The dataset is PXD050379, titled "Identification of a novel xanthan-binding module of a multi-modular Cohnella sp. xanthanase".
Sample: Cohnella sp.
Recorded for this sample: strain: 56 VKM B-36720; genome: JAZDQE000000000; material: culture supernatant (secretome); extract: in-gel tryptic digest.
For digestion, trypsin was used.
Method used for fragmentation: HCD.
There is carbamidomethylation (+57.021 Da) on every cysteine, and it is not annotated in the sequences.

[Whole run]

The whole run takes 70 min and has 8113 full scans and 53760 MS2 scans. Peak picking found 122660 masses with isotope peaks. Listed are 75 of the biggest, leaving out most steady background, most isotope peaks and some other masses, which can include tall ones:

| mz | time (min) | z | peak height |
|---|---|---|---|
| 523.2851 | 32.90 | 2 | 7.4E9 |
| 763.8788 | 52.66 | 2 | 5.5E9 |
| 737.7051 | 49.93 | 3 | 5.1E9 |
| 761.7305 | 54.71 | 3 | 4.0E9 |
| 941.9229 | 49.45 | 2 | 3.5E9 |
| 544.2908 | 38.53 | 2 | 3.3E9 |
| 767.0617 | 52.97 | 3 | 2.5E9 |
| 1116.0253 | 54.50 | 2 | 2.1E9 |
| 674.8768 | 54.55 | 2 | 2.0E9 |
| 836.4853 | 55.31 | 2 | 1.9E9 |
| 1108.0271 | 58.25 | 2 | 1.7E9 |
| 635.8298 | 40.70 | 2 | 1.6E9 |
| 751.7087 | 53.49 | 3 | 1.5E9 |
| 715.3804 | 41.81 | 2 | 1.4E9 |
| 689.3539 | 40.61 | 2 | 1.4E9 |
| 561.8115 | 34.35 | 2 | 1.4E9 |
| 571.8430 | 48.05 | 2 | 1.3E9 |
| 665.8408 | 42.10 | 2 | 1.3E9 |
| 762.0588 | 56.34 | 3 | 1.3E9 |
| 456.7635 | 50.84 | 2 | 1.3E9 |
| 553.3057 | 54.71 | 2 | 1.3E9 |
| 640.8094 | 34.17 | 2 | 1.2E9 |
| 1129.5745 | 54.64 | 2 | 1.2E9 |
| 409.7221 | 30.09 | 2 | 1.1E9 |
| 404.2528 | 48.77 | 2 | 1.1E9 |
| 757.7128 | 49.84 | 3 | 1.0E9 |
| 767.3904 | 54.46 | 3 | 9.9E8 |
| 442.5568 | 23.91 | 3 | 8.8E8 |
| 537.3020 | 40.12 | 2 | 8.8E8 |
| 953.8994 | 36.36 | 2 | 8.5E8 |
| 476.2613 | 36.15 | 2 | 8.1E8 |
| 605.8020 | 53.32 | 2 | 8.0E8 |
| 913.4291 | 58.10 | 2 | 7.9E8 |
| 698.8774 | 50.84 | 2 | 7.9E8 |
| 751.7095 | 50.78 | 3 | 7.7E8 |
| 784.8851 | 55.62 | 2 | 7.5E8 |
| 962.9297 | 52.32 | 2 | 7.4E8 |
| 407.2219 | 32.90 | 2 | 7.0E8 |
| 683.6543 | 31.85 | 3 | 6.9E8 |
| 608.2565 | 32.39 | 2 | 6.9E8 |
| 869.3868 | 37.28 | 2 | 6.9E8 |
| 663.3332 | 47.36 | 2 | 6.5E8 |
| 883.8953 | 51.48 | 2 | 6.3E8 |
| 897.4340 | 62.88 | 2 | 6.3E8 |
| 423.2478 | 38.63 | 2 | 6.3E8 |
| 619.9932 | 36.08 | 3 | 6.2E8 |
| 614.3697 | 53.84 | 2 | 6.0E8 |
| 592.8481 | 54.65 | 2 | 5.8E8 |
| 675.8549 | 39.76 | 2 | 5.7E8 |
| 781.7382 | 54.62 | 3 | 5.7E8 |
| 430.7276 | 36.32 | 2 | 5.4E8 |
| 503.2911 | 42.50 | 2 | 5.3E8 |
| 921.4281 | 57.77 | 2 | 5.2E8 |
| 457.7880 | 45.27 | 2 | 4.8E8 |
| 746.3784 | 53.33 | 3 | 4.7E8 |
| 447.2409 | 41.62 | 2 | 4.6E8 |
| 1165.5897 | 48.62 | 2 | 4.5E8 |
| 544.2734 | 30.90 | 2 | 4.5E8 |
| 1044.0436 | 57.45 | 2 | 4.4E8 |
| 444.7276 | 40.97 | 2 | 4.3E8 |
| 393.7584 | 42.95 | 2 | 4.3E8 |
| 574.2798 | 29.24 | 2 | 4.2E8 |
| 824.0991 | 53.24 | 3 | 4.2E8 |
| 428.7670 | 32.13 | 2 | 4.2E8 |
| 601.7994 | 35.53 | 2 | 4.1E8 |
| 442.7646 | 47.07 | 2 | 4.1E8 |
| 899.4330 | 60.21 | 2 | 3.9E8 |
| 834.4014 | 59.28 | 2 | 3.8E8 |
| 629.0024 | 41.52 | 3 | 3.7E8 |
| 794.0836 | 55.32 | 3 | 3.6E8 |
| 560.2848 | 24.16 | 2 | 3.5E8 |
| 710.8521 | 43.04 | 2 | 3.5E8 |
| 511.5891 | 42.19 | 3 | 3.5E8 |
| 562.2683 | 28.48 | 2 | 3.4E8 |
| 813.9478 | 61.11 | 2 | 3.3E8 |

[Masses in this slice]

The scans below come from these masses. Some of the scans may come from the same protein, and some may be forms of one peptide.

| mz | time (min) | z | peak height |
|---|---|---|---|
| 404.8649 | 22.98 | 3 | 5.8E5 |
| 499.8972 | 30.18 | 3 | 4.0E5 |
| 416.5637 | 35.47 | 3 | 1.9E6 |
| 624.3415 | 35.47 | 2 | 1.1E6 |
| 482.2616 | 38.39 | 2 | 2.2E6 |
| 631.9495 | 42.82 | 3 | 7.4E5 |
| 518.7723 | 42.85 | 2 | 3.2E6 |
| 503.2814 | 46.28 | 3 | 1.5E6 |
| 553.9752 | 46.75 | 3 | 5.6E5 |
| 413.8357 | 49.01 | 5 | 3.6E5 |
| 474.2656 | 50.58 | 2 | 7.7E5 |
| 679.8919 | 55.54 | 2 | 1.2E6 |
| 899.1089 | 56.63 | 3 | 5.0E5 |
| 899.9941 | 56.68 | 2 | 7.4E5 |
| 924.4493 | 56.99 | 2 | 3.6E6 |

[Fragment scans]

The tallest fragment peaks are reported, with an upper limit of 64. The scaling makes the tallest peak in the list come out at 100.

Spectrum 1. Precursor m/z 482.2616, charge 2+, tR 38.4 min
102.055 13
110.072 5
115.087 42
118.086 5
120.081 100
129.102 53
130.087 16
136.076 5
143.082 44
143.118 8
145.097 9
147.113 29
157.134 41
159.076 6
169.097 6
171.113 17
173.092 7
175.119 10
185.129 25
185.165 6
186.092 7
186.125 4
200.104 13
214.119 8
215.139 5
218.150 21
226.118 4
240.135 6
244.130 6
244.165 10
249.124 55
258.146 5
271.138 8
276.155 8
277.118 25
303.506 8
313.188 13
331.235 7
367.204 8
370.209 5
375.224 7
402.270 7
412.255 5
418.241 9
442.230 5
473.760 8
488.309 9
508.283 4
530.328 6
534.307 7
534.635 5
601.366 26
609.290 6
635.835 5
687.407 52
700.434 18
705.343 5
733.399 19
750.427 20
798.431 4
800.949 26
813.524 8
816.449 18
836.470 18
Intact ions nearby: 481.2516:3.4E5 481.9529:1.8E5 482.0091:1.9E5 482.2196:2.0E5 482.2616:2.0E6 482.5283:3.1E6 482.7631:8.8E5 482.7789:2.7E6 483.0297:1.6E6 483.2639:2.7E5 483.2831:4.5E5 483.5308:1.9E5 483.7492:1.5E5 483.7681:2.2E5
Ion assignments: 147.113 y1 +K, 276.155 y2 +E, 375.224 y3 +V, 488.309 y4 +L, 687.407 y6 +AQ, 816.449 y7 +E, 277.118 b2 +FE, 129.102 y1-H2O, 130.087 y1-NH3, 258.146 y2-H2O, 798.431 y7-H2O, 249.124 a2, 313.188 internal-AQL, 412.255 internal-AQLV, 442.230 internal-EAQL, 102.055 imm E, 120.081 imm F
Proposed peptide: FEAQLVEK (99%)

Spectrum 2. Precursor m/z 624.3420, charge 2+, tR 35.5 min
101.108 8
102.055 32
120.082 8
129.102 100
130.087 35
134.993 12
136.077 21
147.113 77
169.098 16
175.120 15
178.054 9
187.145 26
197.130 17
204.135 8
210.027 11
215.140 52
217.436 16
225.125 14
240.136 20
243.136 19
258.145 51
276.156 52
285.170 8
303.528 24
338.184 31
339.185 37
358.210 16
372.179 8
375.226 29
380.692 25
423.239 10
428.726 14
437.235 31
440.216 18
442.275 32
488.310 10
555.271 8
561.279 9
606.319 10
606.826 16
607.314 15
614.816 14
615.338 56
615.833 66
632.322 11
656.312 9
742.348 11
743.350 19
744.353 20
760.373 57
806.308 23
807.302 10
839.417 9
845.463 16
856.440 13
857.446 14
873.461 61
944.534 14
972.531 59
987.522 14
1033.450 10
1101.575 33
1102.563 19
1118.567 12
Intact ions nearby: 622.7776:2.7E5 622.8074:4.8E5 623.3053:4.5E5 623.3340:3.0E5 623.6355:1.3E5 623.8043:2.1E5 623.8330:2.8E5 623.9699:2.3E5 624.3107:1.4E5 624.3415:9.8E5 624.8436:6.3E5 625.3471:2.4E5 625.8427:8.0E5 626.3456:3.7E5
Compared with scan 1, the neutral mass is about 284.16 Da heavier. Shared peaks include scan 1's y1, y2, y3 and y4. Moved by the same mass: that scan's b2 to 561.279 (b4 here).
Ion assignments: 147.113 y1 +K, 276.156 y2 +E, 375.226 y3 +V, 488.310 y4 +L, 285.170 b2 +QR, 561.279 b4 +FE, 632.322 b5 +A, 760.373 b6 +Q, 380.692 b6 2+, 873.461 b7 +L, 437.235 b7 2+, 972.531 b8 +V, 1101.575 b9 +E, 129.102 y1-H2O, 130.087 y1-NH3, 258.145 y2-H2O, 743.350 b6-NH3, 372.179 b6-NH3 2+, 856.440 b7-NH3, 845.463 a7, 944.534 a8, 615.338 precursor-H2O 2+, 615.833 precursor-NH3 2+, 101.108 imm K, 102.055 imm E, 120.082 imm F, 857.446 b7-NH3 13C
Proposed peptide: QRFEAQLVEK (99%)

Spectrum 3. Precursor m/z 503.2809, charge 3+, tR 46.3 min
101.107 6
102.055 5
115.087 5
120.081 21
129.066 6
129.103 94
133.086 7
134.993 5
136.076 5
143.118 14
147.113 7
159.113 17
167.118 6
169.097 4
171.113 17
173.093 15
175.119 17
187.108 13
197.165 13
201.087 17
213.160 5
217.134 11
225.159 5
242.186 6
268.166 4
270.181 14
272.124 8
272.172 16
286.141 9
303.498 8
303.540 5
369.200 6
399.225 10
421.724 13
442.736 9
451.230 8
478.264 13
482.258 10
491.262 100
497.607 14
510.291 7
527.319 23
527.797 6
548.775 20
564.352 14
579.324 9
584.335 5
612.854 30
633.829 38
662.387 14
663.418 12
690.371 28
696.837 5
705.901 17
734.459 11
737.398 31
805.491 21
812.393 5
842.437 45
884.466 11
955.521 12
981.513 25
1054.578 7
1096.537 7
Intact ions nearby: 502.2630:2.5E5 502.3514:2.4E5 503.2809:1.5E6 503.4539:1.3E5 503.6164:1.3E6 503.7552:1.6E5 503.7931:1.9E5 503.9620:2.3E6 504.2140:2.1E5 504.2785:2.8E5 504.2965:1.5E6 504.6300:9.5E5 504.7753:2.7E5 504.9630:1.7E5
Ion assignments: no assignments
Proposed peptide: not identified

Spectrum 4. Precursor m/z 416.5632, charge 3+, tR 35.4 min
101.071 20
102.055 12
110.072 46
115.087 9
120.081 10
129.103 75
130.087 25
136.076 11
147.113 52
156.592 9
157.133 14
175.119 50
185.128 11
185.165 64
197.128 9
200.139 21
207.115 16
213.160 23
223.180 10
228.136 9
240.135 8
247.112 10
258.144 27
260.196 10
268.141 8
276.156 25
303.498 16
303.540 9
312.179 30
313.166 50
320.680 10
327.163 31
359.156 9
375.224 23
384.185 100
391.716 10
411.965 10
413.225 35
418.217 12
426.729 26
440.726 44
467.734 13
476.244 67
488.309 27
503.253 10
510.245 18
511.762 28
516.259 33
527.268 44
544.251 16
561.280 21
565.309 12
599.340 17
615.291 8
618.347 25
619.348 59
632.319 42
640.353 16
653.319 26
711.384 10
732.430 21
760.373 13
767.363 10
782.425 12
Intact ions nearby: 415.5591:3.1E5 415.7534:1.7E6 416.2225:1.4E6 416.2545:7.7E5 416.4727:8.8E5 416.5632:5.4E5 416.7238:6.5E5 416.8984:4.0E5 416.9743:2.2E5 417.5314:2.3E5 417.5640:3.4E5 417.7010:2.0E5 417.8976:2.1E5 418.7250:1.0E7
The same neutral mass as scan 2, at another charge and at about the same time. The peaks in common include scan 2's b4, b5, b6, y1, y2, y3 and y4.
Ion assignments: 147.113 y1 +K, 276.156 y2 +E, 375.224 y3 +V, 488.309 y4 +L, 561.280 b4, 632.319 b5 +A, 760.373 b6 +Q, 129.103 y1-H2O, 130.087 y1-NH3, 258.144 y2-H2O, 599.340 y5-NH3, 268.141 b2-NH3, 544.251 b4-NH3, 615.291 b5-NH3, 101.071 a1, 102.055 imm E, 120.081 imm F
Proposed peptide: QRFEAQLVEK (99%)

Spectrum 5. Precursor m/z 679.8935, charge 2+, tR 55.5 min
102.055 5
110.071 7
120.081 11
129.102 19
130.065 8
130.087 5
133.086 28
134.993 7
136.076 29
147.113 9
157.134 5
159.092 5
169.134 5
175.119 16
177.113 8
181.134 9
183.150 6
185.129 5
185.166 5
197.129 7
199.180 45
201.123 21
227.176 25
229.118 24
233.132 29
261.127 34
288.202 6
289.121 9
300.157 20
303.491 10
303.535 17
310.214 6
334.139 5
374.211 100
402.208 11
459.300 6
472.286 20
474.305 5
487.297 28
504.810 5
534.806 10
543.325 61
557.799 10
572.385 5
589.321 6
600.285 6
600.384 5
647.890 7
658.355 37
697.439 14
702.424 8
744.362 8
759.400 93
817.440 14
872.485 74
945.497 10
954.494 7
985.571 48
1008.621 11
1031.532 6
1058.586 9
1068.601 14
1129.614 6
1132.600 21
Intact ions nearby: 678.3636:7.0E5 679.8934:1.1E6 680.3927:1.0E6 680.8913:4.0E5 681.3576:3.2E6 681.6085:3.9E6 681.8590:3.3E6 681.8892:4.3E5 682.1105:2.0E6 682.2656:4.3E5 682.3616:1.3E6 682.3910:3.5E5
Ion assignments: 175.119 y1 +R, 288.202 y2 +I, 472.286 y4 +PS, 543.325 y5 +A, 658.355 y6 +D, 759.400 y7 +T, 872.485 y8 +L, 985.571 y9 +L, 1132.600 y10 +M[+15.9949], 227.176 b2 +LI, 374.211 b3 +M[+15.9949], 487.297 b4 +L, 600.384 b5 +L, 1068.601 y10-CH4SO, 557.799 y10-H2O 2+, 310.214 b3-CH4SO, 199.180 a2, 459.300 a4, 572.385 a5, 647.890 precursor-CH4SO 2+, 201.123 internal-SI, 233.132 internal-IM[+15.9949]-CO, 261.127 internal-IM[+15.9949]
Proposed peptide: LIM[+15.9949]LLTDAPSIR (99%)

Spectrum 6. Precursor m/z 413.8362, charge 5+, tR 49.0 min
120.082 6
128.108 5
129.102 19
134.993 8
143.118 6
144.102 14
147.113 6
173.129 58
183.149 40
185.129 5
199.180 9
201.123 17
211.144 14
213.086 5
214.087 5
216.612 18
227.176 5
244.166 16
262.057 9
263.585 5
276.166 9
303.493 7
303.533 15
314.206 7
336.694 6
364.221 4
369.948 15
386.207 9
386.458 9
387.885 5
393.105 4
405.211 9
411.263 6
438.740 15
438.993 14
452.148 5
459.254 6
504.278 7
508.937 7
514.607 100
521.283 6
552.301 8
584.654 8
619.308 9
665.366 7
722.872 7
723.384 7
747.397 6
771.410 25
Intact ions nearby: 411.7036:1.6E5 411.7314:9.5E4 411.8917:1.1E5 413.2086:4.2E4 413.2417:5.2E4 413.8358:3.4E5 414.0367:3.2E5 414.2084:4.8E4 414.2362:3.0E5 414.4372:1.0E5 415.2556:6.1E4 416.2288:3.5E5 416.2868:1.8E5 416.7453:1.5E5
Ion assignments: 276.166 y2 +TR, 405.211 y3 +E, 504.278 y4 +V, 619.308 y5 +D, 747.397 y6 +K, 459.254 y8 2+ +GL, 665.366 y11 2+ +KFH, 722.872 y12 2+ +D, 771.410 y13 2+ +P, 514.607 y13 3+, 552.301 y14 3+ +L, 584.654 y15 3+ +P, 201.123 b2 +SL, 314.206 b3 +L, 411.263 b4 +P, 173.129 a2, 183.149 internal-LP-CO, 199.180 internal-LL-CO, 211.144 internal-LP, 213.086 internal-PD, 227.176 internal-LL, 120.082 imm F
Proposed peptide: SLLPLPDKFHGLKDVETR (99%)

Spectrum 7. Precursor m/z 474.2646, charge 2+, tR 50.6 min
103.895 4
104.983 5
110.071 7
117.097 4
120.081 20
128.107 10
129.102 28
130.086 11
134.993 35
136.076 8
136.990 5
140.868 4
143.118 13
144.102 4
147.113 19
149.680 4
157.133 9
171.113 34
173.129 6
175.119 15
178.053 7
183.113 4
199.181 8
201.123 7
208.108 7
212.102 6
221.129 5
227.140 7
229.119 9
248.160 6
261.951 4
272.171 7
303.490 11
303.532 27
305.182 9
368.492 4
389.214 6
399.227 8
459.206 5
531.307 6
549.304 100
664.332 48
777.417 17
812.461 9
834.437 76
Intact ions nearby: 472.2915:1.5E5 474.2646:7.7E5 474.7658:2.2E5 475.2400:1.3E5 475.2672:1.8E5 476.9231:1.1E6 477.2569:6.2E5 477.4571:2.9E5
Ion assignments: 147.113 y1 +K, 248.160 y2 +T, 305.182 y3 +G, 549.304 y5 +PF, 664.332 y6 +D, 777.417 y7 +I, 389.214 y7 2+, 834.437 y8 +G, 171.113 b2 +LG, 399.227 b4 +ID, 129.102 y1-H2O, 130.086 y1-NH3, 143.118 a2, 201.123 internal-ID-CO, 229.119 internal-ID, 120.081 imm F
Proposed peptide: LGIDPFGTK (99%)

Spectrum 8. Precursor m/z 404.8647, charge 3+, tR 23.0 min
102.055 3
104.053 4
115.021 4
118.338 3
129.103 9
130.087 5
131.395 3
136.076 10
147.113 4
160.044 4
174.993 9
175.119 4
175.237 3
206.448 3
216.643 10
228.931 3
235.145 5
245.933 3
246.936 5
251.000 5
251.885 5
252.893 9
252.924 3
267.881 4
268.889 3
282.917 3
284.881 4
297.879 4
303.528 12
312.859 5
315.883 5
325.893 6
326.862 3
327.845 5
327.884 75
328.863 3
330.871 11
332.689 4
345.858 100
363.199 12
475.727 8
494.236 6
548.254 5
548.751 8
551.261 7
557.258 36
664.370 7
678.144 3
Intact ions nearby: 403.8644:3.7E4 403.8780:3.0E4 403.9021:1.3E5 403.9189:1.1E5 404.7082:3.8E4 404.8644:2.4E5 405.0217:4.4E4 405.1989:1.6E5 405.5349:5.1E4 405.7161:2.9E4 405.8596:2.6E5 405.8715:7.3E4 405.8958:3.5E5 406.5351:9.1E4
Ion assignments: 175.119 y1 +R, 363.199 y3 +ST, 494.236 y4 +M, 551.261 y5 +G, 475.727 y8 2+ +RNE, 557.258 y9 2+ +Y, 548.254 y9-H2O 2+, 548.751 y9-NH3 2+, 235.145 a2, 102.055 imm E, 104.053 imm M, 136.076 imm Y
Proposed peptide: VYRNEGMSTR (90%)

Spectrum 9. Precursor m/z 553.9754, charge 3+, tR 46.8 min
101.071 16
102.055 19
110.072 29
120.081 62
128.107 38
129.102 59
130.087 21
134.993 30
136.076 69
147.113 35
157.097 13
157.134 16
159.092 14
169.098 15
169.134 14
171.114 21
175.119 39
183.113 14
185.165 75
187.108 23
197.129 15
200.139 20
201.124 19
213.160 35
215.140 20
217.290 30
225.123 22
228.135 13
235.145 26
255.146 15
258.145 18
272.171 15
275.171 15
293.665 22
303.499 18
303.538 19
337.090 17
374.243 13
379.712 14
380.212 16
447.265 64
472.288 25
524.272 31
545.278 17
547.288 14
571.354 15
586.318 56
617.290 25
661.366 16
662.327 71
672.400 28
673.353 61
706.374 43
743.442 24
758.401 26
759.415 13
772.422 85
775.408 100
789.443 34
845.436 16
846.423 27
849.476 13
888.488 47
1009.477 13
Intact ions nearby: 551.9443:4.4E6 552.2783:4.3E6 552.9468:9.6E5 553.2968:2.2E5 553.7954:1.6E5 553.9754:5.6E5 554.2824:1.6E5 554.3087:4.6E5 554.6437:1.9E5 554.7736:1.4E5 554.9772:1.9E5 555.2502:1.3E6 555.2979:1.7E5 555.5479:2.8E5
Ion assignments: 147.113 y1 +K, 275.171 y2 +Q, 374.243 y3 +V, 586.318 y5 +PD, 293.665 y5 2+, 673.353 y6 +S, 772.422 y7 +V, 662.327 b5, 775.408 b6 +L, 888.488 b7 +I, 129.102 y1-H2O, 130.087 y1-NH3, 258.145 y2-NH3, 101.071 a1, 136.076 imm Y
Proposed peptide: QRYVDLIVSPDVQK (99%)

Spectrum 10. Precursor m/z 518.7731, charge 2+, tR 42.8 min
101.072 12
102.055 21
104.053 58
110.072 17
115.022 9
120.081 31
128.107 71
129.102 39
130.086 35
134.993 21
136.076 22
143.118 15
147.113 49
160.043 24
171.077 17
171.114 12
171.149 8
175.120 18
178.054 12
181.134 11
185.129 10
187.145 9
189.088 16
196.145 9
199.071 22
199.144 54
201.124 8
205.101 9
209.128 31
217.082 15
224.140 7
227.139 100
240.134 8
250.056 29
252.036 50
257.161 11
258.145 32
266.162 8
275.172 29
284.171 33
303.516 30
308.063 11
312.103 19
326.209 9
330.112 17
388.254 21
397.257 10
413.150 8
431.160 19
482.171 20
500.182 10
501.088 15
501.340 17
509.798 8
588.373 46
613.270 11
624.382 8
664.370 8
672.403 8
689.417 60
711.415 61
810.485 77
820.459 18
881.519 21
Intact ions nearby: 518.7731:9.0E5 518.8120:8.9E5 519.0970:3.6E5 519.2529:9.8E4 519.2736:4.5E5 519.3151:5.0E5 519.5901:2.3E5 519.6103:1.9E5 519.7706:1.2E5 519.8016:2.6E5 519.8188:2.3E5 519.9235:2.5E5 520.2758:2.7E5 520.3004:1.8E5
Ion assignments: 147.113 y1 +K, 275.172 y2 +Q, 388.254 y3 +I, 501.340 y4 +L, 588.373 y5 +S, 689.417 y6 +T, 820.459 y7 +M, 217.082 b2 +ES, 129.102 y1-H2O, 130.086 y1-NH3, 257.161 y2-H2O, 258.145 y2-NH3, 199.071 b2-H2O, 330.112 b3-H2O, 431.160 b4-H2O, 102.055 a1, 189.088 a2, 101.072 imm Q, 104.053 imm M
Proposed peptide: ESMTSLIQK (99%)

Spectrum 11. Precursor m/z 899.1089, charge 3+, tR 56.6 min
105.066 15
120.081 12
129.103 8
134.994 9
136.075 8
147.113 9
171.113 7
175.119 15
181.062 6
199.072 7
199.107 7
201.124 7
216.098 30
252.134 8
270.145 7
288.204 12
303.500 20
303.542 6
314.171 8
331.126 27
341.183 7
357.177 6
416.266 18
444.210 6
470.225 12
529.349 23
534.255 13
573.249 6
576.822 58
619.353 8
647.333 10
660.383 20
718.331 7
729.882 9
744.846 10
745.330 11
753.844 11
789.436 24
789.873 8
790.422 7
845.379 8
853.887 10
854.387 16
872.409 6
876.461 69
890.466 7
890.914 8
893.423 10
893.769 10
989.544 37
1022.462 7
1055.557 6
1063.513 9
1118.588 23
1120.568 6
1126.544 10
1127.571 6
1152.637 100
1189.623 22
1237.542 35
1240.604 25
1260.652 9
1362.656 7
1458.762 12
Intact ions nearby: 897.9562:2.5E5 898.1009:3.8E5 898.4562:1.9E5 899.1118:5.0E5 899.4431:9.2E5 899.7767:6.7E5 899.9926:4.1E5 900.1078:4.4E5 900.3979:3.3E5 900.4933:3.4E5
Ion assignments: 175.119 y1 +R, 288.204 y2 +I, 416.266 y3 +Q, 529.349 y4 +L, 660.383 y5 +M, 789.436 y6 +E, 876.461 y7 +S, 989.544 y8 +L, 1118.588 y9 +E, 1189.623 y10 +A, 1260.652 y11 +A, 1458.762 y13 +PT, 729.882 y13 2+, 1126.544 y20 2+, 1240.604 y22 2+ +DL, 216.098 b2 +SQ, 331.126 b3 +D, 444.210 b4 +L, 573.249 b5 +E, 1237.542 b11, 718.331 b13 2+ +PT, 753.844 b14 2+ +A, 853.887 b16 2+ +AE, 199.072 b2-NH3, 744.846 b14-H2O 2+, 745.330 b14-NH3 2+, 845.379 b16-NH3 2+, 893.423 precursor-NH3 3+, 171.113 internal-PT-CO, 199.107 internal-PT, 201.124 internal-LS, 252.134 internal-PTA-H2O, 270.145 internal-PTA, 314.171 internal-AEL, 341.183 internal-PTAA, 357.177 internal-QDL, 470.225 internal-PTAAE, 854.387 b16 2+ 13C
Proposed peptide: SQDLEQHANAE[+14.0157]PTAAELSEMLQIR (70%); else SQDLE[+14.0157]QHANAEPTAAELSEMLQIR (10%)
Localization is not certain.

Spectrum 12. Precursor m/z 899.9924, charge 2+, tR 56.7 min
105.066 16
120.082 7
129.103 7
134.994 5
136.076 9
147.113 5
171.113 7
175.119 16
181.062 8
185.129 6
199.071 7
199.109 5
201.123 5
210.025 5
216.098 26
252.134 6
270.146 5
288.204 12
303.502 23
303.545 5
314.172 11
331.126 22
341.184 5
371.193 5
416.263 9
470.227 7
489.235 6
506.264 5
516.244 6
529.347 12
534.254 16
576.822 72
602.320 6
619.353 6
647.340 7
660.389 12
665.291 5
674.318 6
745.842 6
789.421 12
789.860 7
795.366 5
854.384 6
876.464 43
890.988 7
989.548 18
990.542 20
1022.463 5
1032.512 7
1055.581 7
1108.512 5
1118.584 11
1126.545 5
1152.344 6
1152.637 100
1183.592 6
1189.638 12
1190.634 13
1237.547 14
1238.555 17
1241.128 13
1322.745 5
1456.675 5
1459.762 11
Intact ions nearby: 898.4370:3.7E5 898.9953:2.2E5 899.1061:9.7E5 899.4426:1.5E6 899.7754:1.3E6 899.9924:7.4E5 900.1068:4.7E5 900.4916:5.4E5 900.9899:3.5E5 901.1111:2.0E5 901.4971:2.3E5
Ion assignments: 175.119 y1 +R, 1055.581 y11, 1152.637 y12 +P, 576.822 y12 2+, 1322.745 y14 +GL, 185.129 b2 +AL, 314.172 b3 +E, 534.254 b5 +YG, 647.340 b6 +L, 516.244 b5-H2O, 506.264 a5, 890.988 precursor-H2O 2+, 216.098 internal-TGG, 136.076 imm Y
Proposed peptide: ALEYGLPPTGGLGIGIDR (90%)

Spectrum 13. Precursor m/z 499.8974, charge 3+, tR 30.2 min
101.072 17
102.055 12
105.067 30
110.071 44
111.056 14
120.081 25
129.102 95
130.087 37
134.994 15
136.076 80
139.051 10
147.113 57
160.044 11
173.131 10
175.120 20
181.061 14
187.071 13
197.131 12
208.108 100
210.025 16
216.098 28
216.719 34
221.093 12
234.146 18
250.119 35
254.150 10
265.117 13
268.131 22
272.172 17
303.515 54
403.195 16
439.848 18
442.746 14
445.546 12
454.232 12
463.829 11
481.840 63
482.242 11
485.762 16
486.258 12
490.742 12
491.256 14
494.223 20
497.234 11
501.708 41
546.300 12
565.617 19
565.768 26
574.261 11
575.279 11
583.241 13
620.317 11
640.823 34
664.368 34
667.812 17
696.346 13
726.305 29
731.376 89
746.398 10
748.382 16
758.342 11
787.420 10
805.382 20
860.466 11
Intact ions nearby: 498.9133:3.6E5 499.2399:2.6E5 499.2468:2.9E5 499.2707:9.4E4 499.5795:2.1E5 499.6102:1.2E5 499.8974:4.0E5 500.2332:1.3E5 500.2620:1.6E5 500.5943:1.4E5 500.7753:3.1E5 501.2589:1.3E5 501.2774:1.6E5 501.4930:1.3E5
Ion assignments: 147.113 y1 +K, 234.146 y2 +S, 497.234 y9 2+, 565.768 y10 2+ +H, 667.812 y12 2+ +GF, 445.546 y12 3+, 221.093 b2 +YG, 501.708 b9 2+, 583.241 b10 2+ +Y, 129.102 y1-H2O, 130.087 y1-NH3, 494.223 precursor-NH3 3+, 110.071 imm H, 120.081 imm F, 136.076 imm Y
Proposed peptide: YGFHGTSHDYVSK (95%)

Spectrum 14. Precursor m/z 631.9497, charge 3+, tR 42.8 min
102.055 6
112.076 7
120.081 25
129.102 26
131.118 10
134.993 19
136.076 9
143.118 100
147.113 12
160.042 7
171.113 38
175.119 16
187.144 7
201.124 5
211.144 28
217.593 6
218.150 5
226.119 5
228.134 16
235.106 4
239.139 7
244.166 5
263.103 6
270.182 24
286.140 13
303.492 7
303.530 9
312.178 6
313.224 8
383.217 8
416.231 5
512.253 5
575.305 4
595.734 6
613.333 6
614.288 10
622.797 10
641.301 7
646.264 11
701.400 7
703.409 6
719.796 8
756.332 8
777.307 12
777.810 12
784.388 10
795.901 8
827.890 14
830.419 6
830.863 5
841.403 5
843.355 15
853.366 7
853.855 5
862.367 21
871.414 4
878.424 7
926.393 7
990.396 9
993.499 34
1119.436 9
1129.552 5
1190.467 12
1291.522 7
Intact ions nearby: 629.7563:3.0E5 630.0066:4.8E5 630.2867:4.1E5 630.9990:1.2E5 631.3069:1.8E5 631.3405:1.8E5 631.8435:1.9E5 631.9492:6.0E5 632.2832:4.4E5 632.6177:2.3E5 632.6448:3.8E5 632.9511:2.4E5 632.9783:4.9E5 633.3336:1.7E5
Ion assignments: no assignments
Proposed peptide: no confident match

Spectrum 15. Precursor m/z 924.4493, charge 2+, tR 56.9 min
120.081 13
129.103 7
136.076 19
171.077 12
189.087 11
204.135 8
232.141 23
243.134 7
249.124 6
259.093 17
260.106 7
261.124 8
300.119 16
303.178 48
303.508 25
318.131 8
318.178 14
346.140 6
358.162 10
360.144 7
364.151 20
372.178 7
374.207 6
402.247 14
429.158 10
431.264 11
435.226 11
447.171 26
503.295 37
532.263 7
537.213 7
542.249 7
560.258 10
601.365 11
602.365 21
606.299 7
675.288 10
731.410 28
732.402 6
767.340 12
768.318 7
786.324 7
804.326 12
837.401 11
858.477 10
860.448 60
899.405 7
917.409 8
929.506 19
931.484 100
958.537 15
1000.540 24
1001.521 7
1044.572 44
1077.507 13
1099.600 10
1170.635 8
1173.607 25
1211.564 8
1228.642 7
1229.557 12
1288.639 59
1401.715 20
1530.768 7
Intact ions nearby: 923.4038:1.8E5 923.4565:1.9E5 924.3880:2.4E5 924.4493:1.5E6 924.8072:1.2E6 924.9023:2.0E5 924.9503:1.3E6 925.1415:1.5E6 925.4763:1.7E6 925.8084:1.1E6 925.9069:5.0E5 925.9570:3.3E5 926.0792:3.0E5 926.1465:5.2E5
Ion assignments: 232.141 y2 +GR, 303.178 y3 +A, 503.295 y5 +SL, 602.365 y6 +V, 731.410 y7 +E, 860.448 y8 +E, 931.484 y9 +A, 1044.572 y10 +L, 1173.607 y11 +E, 1288.639 y12 +D, 1401.715 y13 +L, 1530.768 y14 +E, 189.087 b2 +ST, 318.131 b3 +E, 447.171 b4 +E, 560.258 b5 +L, 675.288 b6 +D, 804.326 b7 +E, 917.409 b8 +L, 171.077 b2-H2O, 300.119 b3-H2O, 429.158 b4-H2O, 542.249 b5-H2O, 786.324 b7-H2O, 899.405 b8-H2O, 532.263 a5, 243.134 internal-EL, 259.093 internal-EE, 358.162 internal-ELD, 360.144 internal-TEE, 372.178 internal-EEL
Proposed peptide: STEELDELAEEVSLAGR (99%)

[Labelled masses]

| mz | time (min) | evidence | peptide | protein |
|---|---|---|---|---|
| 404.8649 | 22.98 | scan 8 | VYRNEGMSTR | lysS |
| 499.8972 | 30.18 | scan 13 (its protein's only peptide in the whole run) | YGFHGTSHDYVSK | ackA (rests on one peptide) |
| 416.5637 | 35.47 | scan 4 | QRFEAQLVEK | lysS |
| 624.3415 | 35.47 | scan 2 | QRFEAQLVEK | lysS |
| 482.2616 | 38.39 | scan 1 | FEAQLVEK | lysS |
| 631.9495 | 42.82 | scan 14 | unlabelled | - |
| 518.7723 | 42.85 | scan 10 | ESMTSLIQK | lysS |
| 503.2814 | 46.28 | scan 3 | unlabelled | - |
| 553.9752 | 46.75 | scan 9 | QRYVDLIVSPDVQK | lysS |
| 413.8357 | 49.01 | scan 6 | SLLPLPDKFHGLKDVETR | lysS |
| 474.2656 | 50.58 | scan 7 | LGIDPFGTK | lysS |
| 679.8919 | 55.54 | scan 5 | LIM[+15.9949]LLTDAPSIR | lysS |
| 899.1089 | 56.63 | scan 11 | SQDLEQHANAE[+14.0157]PTAAELSEMLQIR (uncertain) | lysS, if the peptide is right |
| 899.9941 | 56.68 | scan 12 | ALEYGLPPTGGLGIGIDR | lysS |
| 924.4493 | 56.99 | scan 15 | STEELDELAEEVSLAGR | lysS |

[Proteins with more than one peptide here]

- Scans 1, 2, 4, 5, 6, 7, 8, 9, 10, 12 and 15: 10 peptides of Lysine--tRNA ligase (lysS, A0ABT6TR65, Cohnella hashimotonis). These scans cover residues 35-43, 61-77, 152-169, 172-185, 264-273, 330-338, 440-449 and 466-495 of its 506 residues. Scan 11 may belong here too.